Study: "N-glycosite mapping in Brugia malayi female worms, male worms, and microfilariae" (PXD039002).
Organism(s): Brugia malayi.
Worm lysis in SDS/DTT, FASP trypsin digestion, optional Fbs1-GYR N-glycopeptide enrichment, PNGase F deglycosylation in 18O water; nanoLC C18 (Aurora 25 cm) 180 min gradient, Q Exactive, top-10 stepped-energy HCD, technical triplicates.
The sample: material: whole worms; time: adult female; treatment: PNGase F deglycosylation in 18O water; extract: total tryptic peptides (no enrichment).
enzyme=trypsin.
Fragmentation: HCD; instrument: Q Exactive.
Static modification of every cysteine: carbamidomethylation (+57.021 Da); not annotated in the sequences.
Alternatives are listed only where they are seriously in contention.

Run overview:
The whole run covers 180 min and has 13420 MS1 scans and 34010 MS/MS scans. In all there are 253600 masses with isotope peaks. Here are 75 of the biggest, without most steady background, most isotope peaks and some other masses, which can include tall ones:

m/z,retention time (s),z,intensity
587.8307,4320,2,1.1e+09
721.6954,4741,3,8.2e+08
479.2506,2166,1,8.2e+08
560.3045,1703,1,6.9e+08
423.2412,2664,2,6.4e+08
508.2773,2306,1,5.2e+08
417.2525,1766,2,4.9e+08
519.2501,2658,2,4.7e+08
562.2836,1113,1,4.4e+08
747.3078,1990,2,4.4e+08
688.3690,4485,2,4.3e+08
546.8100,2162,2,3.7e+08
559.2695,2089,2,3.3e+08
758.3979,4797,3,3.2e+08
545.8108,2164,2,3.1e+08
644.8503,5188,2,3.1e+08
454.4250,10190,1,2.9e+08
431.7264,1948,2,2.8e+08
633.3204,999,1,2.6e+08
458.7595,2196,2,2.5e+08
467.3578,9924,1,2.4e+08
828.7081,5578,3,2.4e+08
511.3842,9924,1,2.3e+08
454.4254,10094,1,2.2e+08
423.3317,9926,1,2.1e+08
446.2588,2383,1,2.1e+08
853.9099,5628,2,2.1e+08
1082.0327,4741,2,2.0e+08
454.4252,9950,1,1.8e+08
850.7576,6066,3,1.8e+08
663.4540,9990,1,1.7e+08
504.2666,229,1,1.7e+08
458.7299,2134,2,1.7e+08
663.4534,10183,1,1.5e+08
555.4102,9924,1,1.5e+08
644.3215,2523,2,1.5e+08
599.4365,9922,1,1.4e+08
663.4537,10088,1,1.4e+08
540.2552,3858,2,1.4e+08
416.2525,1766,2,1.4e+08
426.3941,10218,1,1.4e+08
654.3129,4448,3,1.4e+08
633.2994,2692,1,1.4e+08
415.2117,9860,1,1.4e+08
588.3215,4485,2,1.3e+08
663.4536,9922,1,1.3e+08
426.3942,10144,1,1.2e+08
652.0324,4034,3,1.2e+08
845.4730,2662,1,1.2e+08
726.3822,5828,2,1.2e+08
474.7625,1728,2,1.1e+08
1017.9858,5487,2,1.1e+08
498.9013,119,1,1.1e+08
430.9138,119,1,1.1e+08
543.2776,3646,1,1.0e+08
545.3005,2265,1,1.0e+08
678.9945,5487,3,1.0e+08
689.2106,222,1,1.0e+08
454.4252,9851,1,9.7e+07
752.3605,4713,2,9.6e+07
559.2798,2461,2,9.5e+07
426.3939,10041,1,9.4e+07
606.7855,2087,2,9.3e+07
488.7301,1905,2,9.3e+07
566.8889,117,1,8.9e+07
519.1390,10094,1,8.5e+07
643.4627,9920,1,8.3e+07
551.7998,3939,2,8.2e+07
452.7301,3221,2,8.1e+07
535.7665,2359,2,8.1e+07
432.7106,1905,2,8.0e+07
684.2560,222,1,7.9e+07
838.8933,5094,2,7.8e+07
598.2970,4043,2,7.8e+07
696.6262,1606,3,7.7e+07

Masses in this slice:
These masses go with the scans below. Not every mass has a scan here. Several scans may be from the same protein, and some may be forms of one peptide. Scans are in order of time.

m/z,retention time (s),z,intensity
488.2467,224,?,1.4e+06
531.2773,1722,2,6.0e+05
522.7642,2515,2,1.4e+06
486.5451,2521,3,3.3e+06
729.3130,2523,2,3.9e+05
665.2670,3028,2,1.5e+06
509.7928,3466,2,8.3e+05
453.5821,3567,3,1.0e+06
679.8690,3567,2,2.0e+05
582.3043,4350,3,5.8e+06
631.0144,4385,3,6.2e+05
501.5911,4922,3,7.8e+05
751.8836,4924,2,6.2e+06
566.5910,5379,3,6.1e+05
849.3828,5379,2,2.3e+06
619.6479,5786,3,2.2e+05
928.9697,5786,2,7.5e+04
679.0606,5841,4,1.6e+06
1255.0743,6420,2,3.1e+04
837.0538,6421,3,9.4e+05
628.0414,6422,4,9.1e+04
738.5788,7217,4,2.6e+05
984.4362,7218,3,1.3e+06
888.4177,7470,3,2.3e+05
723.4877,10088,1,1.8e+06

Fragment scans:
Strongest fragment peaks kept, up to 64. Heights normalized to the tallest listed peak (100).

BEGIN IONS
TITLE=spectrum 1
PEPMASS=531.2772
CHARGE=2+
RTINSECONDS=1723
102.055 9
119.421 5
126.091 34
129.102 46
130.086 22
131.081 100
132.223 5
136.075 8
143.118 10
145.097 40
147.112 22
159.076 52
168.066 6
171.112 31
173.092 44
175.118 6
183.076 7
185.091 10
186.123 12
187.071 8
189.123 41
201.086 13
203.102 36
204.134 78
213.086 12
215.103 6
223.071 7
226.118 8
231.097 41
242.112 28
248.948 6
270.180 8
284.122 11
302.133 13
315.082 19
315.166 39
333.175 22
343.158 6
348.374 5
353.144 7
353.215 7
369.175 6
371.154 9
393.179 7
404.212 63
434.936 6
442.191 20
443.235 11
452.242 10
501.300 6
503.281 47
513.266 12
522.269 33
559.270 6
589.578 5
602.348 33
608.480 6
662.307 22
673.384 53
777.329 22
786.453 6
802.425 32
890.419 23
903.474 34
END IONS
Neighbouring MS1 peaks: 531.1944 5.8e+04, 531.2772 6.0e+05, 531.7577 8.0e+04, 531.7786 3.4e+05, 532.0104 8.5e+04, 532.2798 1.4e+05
Best candidate: SATEAVVAEGK
Estimated probability: 0.99
Protein: Isocitrate dehydrogenase [NAD] subunit, mitochondrial (bma-idhb-1, A0A0H5S228)
Annotated peaks: 102.055 is imm. E | 129.102 is y1-H2O | 130.086 is y1-NH3 | 131.081 is a2 | 143.118 is int. AV-CO | 145.097 is int. AT-CO | 147.112 is y1 | 159.076 is b2 | 171.112 is int. AV | 173.092 is int. AT | 183.076 is int. EA-H2O | 186.123 is y2-H2O | 187.071 is int. EG | 201.086 is int. EA | 203.102 is int. TE-CO | 204.134 is y2 | 213.086 is int. TE-H2O | 231.097 is int. TE | 242.112 is b3-H2O | 270.180 is int. AVV | 284.122 is int. ATE-H2O | 302.133 is int. ATE | 315.166 is y3-H2O | 333.175 is y3 | 371.154 is b4-H2O | 404.212 is y4 | 442.191 is b5-H2O | 443.235 is y9-H2O^2 | 452.242 is y9^2 | 503.281 is y5 | 522.269 is parent-H2O^2 | 559.270 is b6 | 602.348 is y6 | 673.384 is y7 | 802.425 is y8 | 903.474 is y9

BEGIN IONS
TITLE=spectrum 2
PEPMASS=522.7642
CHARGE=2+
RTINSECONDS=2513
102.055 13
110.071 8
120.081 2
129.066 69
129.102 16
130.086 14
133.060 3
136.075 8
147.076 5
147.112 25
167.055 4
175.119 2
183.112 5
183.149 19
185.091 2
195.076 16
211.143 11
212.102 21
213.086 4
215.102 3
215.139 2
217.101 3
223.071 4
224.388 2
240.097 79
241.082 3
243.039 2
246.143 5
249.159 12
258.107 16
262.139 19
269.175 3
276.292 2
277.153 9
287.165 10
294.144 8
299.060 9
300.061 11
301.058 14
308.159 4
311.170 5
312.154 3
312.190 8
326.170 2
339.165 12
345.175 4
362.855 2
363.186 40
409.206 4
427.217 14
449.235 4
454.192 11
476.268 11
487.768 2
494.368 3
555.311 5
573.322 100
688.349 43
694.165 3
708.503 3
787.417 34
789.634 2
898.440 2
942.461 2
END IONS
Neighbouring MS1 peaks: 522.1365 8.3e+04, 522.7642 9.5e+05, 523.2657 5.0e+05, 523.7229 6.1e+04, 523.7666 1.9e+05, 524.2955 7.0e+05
Best candidate: EQVDPLTDK
Estimated probability: 0.99
Protein: Reticulocalbin-3 (Bma-calu-1, A0A4E9ETW3)
Annotated peaks: 102.055 is a1 | 129.102 is y1-H2O | 130.086 is y1-NH3 | 147.112 is y1 | 183.149 is int. PL-CO | 185.091 is int. DP-CO | 211.143 is int. PL | 213.086 is int. DP | 215.102 is int. VD | 215.139 is int. LT | 240.097 is b2-H2O | 241.082 is b2-NH3 | 258.107 is b2 | 262.139 is y2 | 287.165 is y5^2 | 312.154 is int. VDP | 312.190 is int. PLT | 326.170 is int. DPL | 339.165 is b3-H2O | 345.175 is y3-H2O | 363.186 is y3 | 427.217 is int. DPLT | 449.235 is y8-H2O^2 | 454.192 is b4-H2O | 476.268 is y4 | 555.311 is y5-H2O | 573.322 is y5 | 688.349 is y6 | 787.417 is y7 | 898.440 is y8-NH3

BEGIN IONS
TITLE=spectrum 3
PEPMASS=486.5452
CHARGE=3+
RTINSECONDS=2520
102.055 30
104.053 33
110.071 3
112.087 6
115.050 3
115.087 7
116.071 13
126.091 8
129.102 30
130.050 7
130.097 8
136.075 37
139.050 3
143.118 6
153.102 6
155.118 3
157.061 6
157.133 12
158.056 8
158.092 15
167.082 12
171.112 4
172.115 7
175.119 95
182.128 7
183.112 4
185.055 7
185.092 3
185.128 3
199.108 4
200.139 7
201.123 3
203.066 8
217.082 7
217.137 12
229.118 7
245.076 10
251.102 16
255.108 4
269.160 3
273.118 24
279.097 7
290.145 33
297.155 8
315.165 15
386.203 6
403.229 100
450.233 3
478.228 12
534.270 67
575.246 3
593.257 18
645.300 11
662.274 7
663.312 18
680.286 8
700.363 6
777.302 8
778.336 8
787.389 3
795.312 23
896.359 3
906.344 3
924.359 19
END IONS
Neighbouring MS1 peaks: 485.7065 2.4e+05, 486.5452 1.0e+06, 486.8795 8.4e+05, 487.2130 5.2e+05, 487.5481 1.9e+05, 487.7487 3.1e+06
Best candidate: KADYDSDEMLDR
Estimated probability: 0.99
Protein: Reticulocalbin-3 (Bma-calu-1, A0A4E9ETW3)
Annotated peaks: 102.055 is imm. E | 104.053 is imm. M | 112.087 is imm. R-NH3 | 136.075 is imm. Y | 158.092 is y1-NH3 | 175.119 is y1 | 182.128 is b2-H2O | 183.112 is b2-NH3 | 185.055 is int. DS-H2O | 200.139 is b2 | 201.123 is int. LD-CO | 203.066 is int. DS | 217.082 is int. DE-CO | 229.118 is int. LD | 245.076 is int. DE | 251.102 is int. DY-CO | 273.118 is y2-NH3 | 279.097 is int. DY | 290.145 is y2 | 297.155 is b3-H2O | 315.165 is b3 | 386.203 is y3-NH3 | 403.229 is y3 | 450.233 is a4 | 478.228 is b4 | 534.270 is y4 | 575.246 is b5-H2O | 593.257 is b5 | 645.300 is y5-H2O | 662.274 is b6-H2O | 663.312 is y5 | 680.286 is b6 | 777.302 is b7-H2O | 778.336 is y6 | 795.312 is b7 | 896.359 is a8 | 906.344 is b8-H2O | 924.359 is b8

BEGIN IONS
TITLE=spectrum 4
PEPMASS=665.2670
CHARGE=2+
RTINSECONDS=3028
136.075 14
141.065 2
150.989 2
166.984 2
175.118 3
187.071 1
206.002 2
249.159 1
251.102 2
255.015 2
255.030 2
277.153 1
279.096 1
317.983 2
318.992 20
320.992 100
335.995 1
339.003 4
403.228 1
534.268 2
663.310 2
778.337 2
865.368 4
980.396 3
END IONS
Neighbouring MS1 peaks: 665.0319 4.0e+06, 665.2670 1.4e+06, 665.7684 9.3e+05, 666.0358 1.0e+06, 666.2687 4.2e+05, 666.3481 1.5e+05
Compared with scan 3, this peptide measures about 128.09 Da lighter. The peaks in common include that scan's y1, y3, y4, y5 and y6. Moved by the same mass: scan 3's b3 to 187.071 (b2 here).
Best candidate: ADYDSDEMLDR
Estimated probability: 0.99
Protein: Reticulocalbin-3 (Bma-calu-1, A0A4E9ETW3)
Annotated peaks: 136.075 is imm. Y | 175.118 is y1 | 187.071 is b2 | 403.228 is y3 | 534.268 is y4 | 663.310 is y5 | 778.337 is y6 | 865.368 is y7 | 980.396 is y8

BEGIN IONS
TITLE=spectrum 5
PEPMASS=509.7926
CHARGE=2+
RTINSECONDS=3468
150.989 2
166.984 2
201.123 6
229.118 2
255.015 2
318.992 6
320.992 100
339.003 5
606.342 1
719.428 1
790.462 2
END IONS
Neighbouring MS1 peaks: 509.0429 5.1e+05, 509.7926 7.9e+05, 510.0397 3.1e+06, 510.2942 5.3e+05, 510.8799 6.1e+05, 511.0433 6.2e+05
Best candidate: DLALTSGTIK
Estimated probability: 0.90
Protein: Elongin-C (Bma-elc-1, A0A0I9R329)
Annotated peaks: 201.123 is a2 | 229.118 is b2 | 606.342 is y6 | 719.428 is y7 | 790.462 is y8

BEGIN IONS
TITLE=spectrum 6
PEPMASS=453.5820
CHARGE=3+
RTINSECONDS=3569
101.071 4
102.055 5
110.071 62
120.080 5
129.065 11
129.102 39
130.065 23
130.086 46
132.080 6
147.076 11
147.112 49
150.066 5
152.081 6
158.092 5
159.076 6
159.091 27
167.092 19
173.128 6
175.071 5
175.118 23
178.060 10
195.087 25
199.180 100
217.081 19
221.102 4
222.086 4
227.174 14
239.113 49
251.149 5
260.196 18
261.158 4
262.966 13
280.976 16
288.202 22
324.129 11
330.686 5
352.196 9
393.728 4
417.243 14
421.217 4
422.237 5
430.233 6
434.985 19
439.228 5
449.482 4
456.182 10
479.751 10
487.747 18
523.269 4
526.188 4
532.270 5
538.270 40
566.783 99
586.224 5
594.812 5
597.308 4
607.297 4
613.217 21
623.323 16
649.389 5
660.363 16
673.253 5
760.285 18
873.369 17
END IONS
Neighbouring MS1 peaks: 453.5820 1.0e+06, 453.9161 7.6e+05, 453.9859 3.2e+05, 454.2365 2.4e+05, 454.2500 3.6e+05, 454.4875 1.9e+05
Best candidate: LISSDGHEFIIK
Estimated probability: 0.99
Protein: Elongin-C (Bma-elc-1, A0A0I9R329)
Annotated peaks: 102.055 is imm. E | 110.071 is imm. H | 120.080 is imm. F | 129.102 is y1-H2O | 130.086 is y1-NH3 | 147.076 is int. SS-CO | 147.112 is y1 | 167.092 is int. GH-CO | 175.071 is int. SS | 195.087 is int. GH | 199.180 is a2 | 227.174 is b2 | 260.196 is y2 | 261.158 is int. FI | 324.129 is int. GHE | 393.728 is y6^2 | 422.237 is y7^2 | 479.751 is y8^2 | 523.269 is y9^2 | 566.783 is y10^2 | 623.323 is y11^2 | 649.389 is y5
Likely co-fragmented peptide: THLSWLTDAQKDEIR, 4+, precursor 453.99. Ions: 175.118 is y1 | 239.113 is b2 | 288.202 is y2 | 352.196 is b3 | 417.243 is y3 | 439.228 is b4 | 532.270 is y4 | 660.363 is y5

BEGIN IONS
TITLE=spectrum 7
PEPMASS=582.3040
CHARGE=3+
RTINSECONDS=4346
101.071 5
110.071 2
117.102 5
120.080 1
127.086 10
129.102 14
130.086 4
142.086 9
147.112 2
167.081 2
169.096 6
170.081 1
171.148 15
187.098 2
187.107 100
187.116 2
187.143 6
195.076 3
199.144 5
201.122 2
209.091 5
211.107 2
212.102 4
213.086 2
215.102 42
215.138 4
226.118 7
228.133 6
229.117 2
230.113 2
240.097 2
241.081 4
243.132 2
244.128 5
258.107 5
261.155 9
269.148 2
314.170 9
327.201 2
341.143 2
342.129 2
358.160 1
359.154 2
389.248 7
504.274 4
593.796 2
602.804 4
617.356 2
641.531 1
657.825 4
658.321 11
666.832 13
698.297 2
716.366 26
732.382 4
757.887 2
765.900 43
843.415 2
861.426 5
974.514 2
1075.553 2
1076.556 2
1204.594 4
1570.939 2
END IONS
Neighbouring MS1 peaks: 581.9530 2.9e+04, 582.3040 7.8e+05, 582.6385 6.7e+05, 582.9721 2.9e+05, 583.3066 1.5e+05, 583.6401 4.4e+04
Best candidate: DVVVQETLEDIDKNK
Estimated probability: 0.99
Protein: Reticulocalbin-3 (Bma-calu-1, A0A4E9ETW3)
Annotated peaks: 101.071 is imm. Q | 129.102 is y1-H2O | 130.086 is y1-NH3 | 147.112 is y1 | 171.148 is int. VV-CO | 187.107 is a2 | 187.143 is int. TL-CO | 199.144 is int. VV | 201.122 is int. DI-CO | 215.102 is b2 | 215.138 is int. TL | 228.133 is int. VQ | 229.117 is int. DI | 230.113 is int. QE-CO | 240.097 is int. QE-H2O | 243.132 is int. LE | 244.128 is y2-NH3 | 258.107 is int. QE | 261.155 is y2 | 314.170 is b3 | 327.201 is int. VVQ | 341.143 is int. QET-H2O | 358.160 is int. LED | 359.154 is int. QET | 389.248 is y3 | 504.274 is y4 | 593.796 is y10-H2O^2 | 602.804 is y10^2 | 617.356 is y5 | 657.825 is y11-H2O^2 | 658.321 is y11-NH3^2 | 666.832 is y11^2 | 716.366 is y12^2 | 732.382 is y6 | 765.900 is y13^2 | 843.415 is y7-H2O | 861.426 is y7 | 974.514 is y8 | 1075.553 is y9 | 1076.556 is y9 isotope | 1204.594 is y10

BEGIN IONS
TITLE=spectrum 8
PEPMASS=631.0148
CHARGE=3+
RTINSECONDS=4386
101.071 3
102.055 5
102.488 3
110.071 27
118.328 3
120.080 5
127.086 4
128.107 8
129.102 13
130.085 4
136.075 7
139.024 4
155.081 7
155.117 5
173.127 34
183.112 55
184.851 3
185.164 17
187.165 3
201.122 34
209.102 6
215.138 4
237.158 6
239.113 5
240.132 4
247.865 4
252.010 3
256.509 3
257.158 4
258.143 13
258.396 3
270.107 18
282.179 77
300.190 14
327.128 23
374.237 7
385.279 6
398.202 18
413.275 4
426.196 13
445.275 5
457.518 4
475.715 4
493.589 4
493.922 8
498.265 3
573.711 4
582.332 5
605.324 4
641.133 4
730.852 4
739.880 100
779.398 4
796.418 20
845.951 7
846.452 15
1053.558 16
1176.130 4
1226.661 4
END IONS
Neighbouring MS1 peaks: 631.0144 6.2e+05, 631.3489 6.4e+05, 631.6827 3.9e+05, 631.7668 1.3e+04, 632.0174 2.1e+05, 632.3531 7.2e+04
Best candidate: VTVIPGDGVGAELTHAVQK
Estimated probability: 0.90
Protein: Isocitrate dehydrogenase [NAD] subunit, mitochondrial (bma-idhb-1, A0A0H5S228)
Annotated peaks: 101.071 is imm. Q | 102.055 is imm. E | 110.071 is imm. H | 127.086 is int. PG-CO | 129.102 is y1-H2O | 130.085 is y1-NH3 | 155.081 is int. PG | 173.127 is a2 | 183.112 is b2-H2O | 201.122 is b2 | 209.102 is int. HA | 215.138 is int. LT | 239.113 is int. TH | 257.158 is y2-H2O | 258.143 is y2-NH3 | 270.107 is int. PGD | 282.179 is b3-H2O | 300.190 is b3 | 327.128 is int. PGDG | 374.237 is y3 | 385.279 is a4 | 413.275 is b4 | 426.196 is int. PGDGV | 445.275 is y4 | 582.332 is y5 | 605.324 is y12^2 | 739.880 is y15^2 | 796.418 is y16^2 | 845.951 is y17^2 | 1053.558 is y10

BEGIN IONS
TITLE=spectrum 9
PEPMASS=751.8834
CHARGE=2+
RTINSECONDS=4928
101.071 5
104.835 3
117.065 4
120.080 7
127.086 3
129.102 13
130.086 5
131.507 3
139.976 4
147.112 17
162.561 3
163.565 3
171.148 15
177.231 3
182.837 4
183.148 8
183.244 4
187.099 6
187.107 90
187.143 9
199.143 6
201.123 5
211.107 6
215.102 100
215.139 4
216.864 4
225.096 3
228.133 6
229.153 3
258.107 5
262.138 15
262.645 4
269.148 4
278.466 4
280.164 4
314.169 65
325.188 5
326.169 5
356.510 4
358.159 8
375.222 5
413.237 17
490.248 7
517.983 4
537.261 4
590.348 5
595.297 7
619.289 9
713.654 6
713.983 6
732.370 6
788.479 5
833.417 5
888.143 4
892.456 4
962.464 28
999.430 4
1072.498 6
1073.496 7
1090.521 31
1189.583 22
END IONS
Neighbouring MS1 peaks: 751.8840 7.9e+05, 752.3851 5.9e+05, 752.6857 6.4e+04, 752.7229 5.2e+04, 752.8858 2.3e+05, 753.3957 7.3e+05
Compared with scan 7, this peptide measures about 242.14 Da lighter. Recurring here: that scan's b2, b3 and y1. Moved by the same mass: scan 7's y4 to 262.138 (y2 here), y5 to 375.222 (y3 here), y6 to 490.248 (y4 here), y7 to 619.289 (y5 here), y8 to 732.370 (y6 here).
Best candidate: DVVVQETLEDIDK
Estimated probability: 0.99
Protein: Reticulocalbin-3 (Bma-calu-1, A0A4E9ETW3)
Annotated peaks: 101.071 is imm. Q | 129.102 is y1-H2O | 130.086 is y1-NH3 | 147.112 is y1 | 171.148 is int. VV-CO | 187.107 is a2 | 187.143 is int. TL-CO | 199.143 is int. VV | 215.102 is b2 | 215.139 is int. TL | 228.133 is int. VQ | 258.107 is int. QE | 262.138 is y2 | 314.169 is b3 | 358.159 is int. LED | 375.222 is y3 | 413.237 is b4 | 490.248 is y4 | 595.297 is y10^2 | 619.289 is y5 | 732.370 is y6 | 833.417 is y7 | 962.464 is y8 | 1073.496 is y9-NH3 | 1090.521 is y9 | 1189.583 is y10

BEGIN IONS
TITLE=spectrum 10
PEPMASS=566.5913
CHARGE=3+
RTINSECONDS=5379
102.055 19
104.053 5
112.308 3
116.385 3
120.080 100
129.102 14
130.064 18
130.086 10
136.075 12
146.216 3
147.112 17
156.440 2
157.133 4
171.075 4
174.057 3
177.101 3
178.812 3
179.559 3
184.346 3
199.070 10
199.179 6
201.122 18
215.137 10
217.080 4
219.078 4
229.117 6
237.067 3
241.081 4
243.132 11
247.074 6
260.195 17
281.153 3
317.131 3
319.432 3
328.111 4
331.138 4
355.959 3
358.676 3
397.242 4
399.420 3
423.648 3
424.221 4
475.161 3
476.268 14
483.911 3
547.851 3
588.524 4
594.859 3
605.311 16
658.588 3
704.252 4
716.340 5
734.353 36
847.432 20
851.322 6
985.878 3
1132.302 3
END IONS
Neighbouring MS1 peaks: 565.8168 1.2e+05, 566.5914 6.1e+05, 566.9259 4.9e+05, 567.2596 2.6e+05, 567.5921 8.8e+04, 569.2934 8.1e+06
Best candidate: MDIDGDGFLEESELK
Estimated probability: 0.99
Protein: Reticulocalbin-3 (Bma-calu-1, A0A4E9ETW3)
Annotated peaks: 102.055 is imm. E | 104.053 is imm. M | 120.080 is imm. F | 129.102 is y1-H2O | 130.086 is y1-NH3 | 147.112 is y1 | 199.070 is int. ES-H2O | 201.122 is int. DI-CO | 215.137 is int. LE-CO | 217.080 is int. ES | 219.078 is a2 | 229.117 is int. DI | 243.132 is int. LE | 247.074 is b2 | 260.195 is y2 | 358.676 is y6-H2O^2 | 424.221 is y7^2 | 475.161 is int. EESE | 476.268 is y4 | 605.311 is y5 | 704.252 is b7 | 716.340 is y6-H2O | 734.353 is y6 | 847.432 is y7 | 851.322 is b8

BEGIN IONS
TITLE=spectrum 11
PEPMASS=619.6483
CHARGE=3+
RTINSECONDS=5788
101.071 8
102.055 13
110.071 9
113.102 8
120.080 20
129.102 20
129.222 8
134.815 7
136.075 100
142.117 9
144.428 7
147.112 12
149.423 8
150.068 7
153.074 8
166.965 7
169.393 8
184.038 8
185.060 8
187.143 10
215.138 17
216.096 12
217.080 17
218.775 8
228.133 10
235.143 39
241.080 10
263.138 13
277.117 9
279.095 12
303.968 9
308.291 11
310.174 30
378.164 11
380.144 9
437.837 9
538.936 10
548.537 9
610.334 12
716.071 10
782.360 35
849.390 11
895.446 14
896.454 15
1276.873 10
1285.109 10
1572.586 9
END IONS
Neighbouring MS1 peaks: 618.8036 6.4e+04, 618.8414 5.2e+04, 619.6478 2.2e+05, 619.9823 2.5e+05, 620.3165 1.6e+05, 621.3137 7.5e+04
Best candidate: VYDTIQELLNTQEYK
Estimated probability: 0.95
Protein: alpha,alpha-trehalose-phosphate synthase (UDP-forming) (Bma-tps-2, A0A4E9FGW5)
Annotated peaks: 101.071 is imm. Q | 102.055 is imm. E | 129.102 is y1-H2O | 136.075 is imm. Y | 147.112 is y1 | 187.143 is int. TI-CO | 215.138 is int. TI | 216.096 is int. NT | 217.080 is int. DT | 228.133 is int. LN | 235.143 is a2 | 263.138 is b2 | 279.095 is int. YD | 310.174 is y2 | 378.164 is b3 | 380.144 is int. YDT | 782.360 is y6 | 849.390 is b7 | 895.446 is y7 | 896.454 is y7 isotope

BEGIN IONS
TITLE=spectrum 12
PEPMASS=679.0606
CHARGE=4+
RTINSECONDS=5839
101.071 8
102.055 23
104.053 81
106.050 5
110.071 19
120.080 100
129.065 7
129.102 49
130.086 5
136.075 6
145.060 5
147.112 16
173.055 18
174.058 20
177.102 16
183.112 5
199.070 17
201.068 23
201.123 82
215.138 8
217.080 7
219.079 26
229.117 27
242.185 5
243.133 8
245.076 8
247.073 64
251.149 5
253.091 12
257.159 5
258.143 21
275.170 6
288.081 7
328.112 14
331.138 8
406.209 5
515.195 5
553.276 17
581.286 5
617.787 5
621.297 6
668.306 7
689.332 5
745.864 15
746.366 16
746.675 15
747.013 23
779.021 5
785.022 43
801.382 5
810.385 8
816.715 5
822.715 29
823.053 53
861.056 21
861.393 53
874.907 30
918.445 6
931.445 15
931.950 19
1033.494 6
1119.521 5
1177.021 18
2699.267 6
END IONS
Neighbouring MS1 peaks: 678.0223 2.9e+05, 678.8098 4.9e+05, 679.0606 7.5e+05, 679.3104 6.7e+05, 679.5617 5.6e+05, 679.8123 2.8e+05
Best candidate: MDIDGDGFLEESELKDHIDFMQK via the M+1 peak
Estimated probability: 0.99
Protein: Reticulocalbin-3 (Bma-calu-1, A0A4E9ETW3)
Annotated peaks: 101.071 is imm. Q | 102.055 is imm. E | 104.053 is imm. M | 110.071 is imm. H | 120.080 is imm. F | 129.102 is y1-H2O | 130.086 is y1-NH3 | 145.060 is int. DG-CO | 147.112 is y1 | 173.055 is int. DG | 199.070 is int. ES-H2O | 201.123 is int. DI-CO | 215.138 is int. LE-CO | 217.080 is int. ES | 219.079 is a2 | 229.117 is int. DI | 242.185 is int. LK | 243.133 is int. LE | 247.073 is b2 | 251.149 is int. HI | 253.091 is int. DH | 257.159 is y2-H2O | 258.143 is y2-NH3 | 275.170 is y2 | 288.081 is int. DGD | 406.209 is y3 | 553.276 is y4 | 581.286 is y9^2 | 621.297 is y15^3 | 668.306 is y5 | 689.332 is y17^3 | 745.864 is y12^2 | 746.366 is y12^2 isotope | 746.675 is y19^3 | 747.013 is y19^3 isotope | 785.022 is y20^3 | 801.382 is y13-H2O^2 | 810.385 is y13^2 | 822.715 is y21^3 | 823.053 is y21^3 isotope | 861.056 is y22^3 | 861.393 is y22^3 isotope | 874.907 is y14^2 | 918.445 is y7 | 931.445 is y15^2 | 931.950 is y15^2 isotope | 1033.494 is y17^2 | 1119.521 is y19^2 | 1177.021 is y20^2

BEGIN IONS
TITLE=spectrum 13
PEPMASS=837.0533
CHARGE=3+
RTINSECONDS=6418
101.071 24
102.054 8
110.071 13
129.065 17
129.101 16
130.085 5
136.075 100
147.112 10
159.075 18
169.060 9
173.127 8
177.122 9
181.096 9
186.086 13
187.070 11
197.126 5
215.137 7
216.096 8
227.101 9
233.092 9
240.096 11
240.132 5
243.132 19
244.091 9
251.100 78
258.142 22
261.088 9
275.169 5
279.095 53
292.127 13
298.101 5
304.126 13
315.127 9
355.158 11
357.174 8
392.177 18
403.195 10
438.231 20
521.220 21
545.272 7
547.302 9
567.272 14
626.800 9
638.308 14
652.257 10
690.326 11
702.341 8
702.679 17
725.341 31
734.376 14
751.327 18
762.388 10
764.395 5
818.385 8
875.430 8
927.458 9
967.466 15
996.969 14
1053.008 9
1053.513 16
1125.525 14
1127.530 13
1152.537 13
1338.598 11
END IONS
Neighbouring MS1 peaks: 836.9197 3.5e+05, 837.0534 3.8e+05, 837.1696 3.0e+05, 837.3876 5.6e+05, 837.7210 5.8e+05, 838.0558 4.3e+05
Best candidate: DYIEMVYGTVGEGQELSAEYQK
Estimated probability: 0.99
Protein: Reticulocalbin-3 (Bma-calu-1, A0A4E9ETW3)
Annotated peaks: 101.071 is imm. Q | 102.054 is imm. E | 129.101 is y1-H2O | 130.085 is y1-NH3 | 136.075 is imm. Y | 147.112 is y1 | 159.075 is int. GT | 169.060 is int. GE-H2O | 186.086 is int. GQ | 187.070 is int. GE | 215.137 is int. IE-CO | 233.092 is int. EM-CO | 243.132 is int. IE | 244.091 is int. GEG | 251.100 is a2 | 258.142 is y2-NH3 | 261.088 is int. EM | 275.169 is y2 | 279.095 is b2 | 292.127 is int. YQ | 315.127 is int. EGQ | 392.177 is b3 | 438.231 is y3 | 521.220 is b4 | 567.272 is y4 | 638.308 is y5 | 652.257 is b5 | 725.341 is y6 | 751.327 is b6 | 967.466 is y8 | 1152.537 is y10 | 1338.598 is y12

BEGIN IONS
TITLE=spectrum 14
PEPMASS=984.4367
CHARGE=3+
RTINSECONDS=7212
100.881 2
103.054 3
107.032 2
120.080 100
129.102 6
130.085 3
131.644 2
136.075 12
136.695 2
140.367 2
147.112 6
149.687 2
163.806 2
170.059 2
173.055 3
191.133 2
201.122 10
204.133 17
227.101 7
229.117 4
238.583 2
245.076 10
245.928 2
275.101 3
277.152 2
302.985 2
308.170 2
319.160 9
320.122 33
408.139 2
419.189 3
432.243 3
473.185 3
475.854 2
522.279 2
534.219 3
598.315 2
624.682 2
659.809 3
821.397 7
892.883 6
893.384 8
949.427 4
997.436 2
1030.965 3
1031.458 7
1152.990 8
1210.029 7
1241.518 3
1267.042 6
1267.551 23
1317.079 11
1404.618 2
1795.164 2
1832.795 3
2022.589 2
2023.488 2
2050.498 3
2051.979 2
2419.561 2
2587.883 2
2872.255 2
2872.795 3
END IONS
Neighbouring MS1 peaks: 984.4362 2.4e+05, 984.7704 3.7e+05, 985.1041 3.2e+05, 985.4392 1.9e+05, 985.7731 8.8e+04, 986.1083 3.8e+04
Best candidate: DGFVDLDEYIGDMYRPEDYPELDGK
Estimated probability: 0.99
Protein: Reticulocalbin-3 (Bma-calu-1, A0A4E9ETW3)
Annotated peaks: 120.080 is imm. F | 129.102 is y1-H2O | 130.085 is y1-NH3 | 136.075 is imm. Y | 147.112 is y1 | 173.055 is b2 | 201.122 is int. DL-CO | 204.133 is y2 | 227.101 is int. PE | 229.117 is int. DL | 245.076 is int. DE | 277.152 is int. YI | 319.160 is y3 | 320.122 is b3 | 408.139 is int. DEY | 419.189 is b4 | 432.243 is y4 | 473.185 is int. DLDE | 534.219 is b5 | 659.809 is y11^2 | 821.397 is y7 | 892.883 is y15^2 | 893.384 is y15^2 isotope | 949.427 is y16^2 | 1030.965 is y17^2 | 1152.990 is y19^2 | 1267.042 is y21^2 | 1317.079 is b22^2

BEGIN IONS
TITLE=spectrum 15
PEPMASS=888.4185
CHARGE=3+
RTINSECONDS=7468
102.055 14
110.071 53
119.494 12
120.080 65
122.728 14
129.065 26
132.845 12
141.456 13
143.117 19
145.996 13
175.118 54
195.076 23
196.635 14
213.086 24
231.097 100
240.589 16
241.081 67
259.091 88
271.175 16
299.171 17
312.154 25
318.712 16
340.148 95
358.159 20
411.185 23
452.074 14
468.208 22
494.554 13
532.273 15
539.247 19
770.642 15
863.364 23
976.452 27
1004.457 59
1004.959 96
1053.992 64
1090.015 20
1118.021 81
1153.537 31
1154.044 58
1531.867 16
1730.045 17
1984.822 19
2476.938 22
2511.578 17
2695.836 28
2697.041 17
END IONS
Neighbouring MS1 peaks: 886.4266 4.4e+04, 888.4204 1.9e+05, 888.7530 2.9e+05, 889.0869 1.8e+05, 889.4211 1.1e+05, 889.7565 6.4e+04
Best candidate: EEVAGAVGLLYDADHFQYFFTDR
Estimated probability: 0.90
Protein: alpha,alpha-trehalose-phosphate synthase (UDP-forming) (Bma-tps-2, A0A4E9FGW5)
Annotated peaks: 102.055 is a1 | 110.071 is imm. H | 120.080 is imm. F | 129.065 is int. AG | 175.118 is y1 | 231.097 is a2 | 241.081 is b2-H2O | 259.091 is b2 | 299.171 is int. VAGA | 340.148 is b3-H2O | 358.159 is b3 | 411.185 is b4-H2O | 468.208 is b5-H2O | 539.247 is b6-H2O | 976.452 is y7 | 1004.457 is y16^2 | 1004.959 is y16^2 isotope | 1053.992 is y17^2 | 1118.021 is y19^2 | 1153.537 is y20^2 | 1154.044 is y20^2 isotope

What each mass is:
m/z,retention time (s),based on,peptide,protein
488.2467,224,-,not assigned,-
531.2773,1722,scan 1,SATEAVVAEGK,bma-idhb-1
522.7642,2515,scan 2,EQVDPLTDK,Bma-calu-1
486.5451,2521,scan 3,KADYDSDEMLDR,Bma-calu-1
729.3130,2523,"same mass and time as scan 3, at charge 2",KADYDSDEMLDR,Bma-calu-1
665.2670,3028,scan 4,ADYDSDEMLDR,Bma-calu-1
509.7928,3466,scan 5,DLALTSGTIK,Bma-elc-1
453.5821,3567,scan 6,LISSDGHEFIIK,Bma-elc-1
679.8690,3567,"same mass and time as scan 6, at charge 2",LISSDGHEFIIK,Bma-elc-1
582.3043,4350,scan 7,DVVVQETLEDIDKNK,Bma-calu-1
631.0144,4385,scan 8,VTVIPGDGVGAELTHAVQK,bma-idhb-1
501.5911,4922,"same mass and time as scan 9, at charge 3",DVVVQETLEDIDK,Bma-calu-1
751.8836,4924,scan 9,DVVVQETLEDIDK,Bma-calu-1
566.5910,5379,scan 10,MDIDGDGFLEESELK,Bma-calu-1
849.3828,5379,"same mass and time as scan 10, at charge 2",MDIDGDGFLEESELK,Bma-calu-1
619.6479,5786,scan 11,VYDTIQELLNTQEYK,Bma-tps-2
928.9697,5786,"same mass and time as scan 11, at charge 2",VYDTIQELLNTQEYK,Bma-tps-2
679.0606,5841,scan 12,MDIDGDGFLEESELKDHIDFMQK via the M+1 peak,Bma-calu-1
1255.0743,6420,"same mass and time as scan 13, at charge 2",DYIEMVYGTVGEGQELSAEYQK,Bma-calu-1
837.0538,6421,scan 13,DYIEMVYGTVGEGQELSAEYQK,Bma-calu-1
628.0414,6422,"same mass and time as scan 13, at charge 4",DYIEMVYGTVGEGQELSAEYQK,Bma-calu-1
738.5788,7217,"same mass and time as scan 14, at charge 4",DGFVDLDEYIGDMYRPEDYPELDGK,Bma-calu-1
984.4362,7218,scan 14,DGFVDLDEYIGDMYRPEDYPELDGK,Bma-calu-1
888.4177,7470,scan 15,EEVAGAVGLLYDADHFQYFFTDR,Bma-tps-2
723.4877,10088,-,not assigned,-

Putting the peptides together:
- Scans 1 and 8: 2 peptides of Isocitrate dehydrogenase [NAD] subunit, mitochondrial (bma-idhb-1, A0A0H5S228). These scans cover residues 37-55 and 336-346 of its 371 residues.
- Scans 2, 3, 4, 7, 9, 10, 12, 13 and 14: 9 peptides of Reticulocalbin-3 (Bma-calu-1, A0A4E9ETW3). These scans cover residues 17-25, 66-88, 116-137, 148-159 and 176-215 of its 307 residues.
- Scans 5 and 6: 2 peptides of Elongin-C (Bma-elc-1, A0A0I9R329). These scans cover residues 18-29 and 31-40 of its 195 residues.
- Scans 11 and 15: 2 peptides of alpha,alpha-trehalose-phosphate synthase (UDP-forming) (Bma-tps-2, A0A4E9FGW5). These scans cover residues 965-987 and 1080-1094 of its 1276 residues.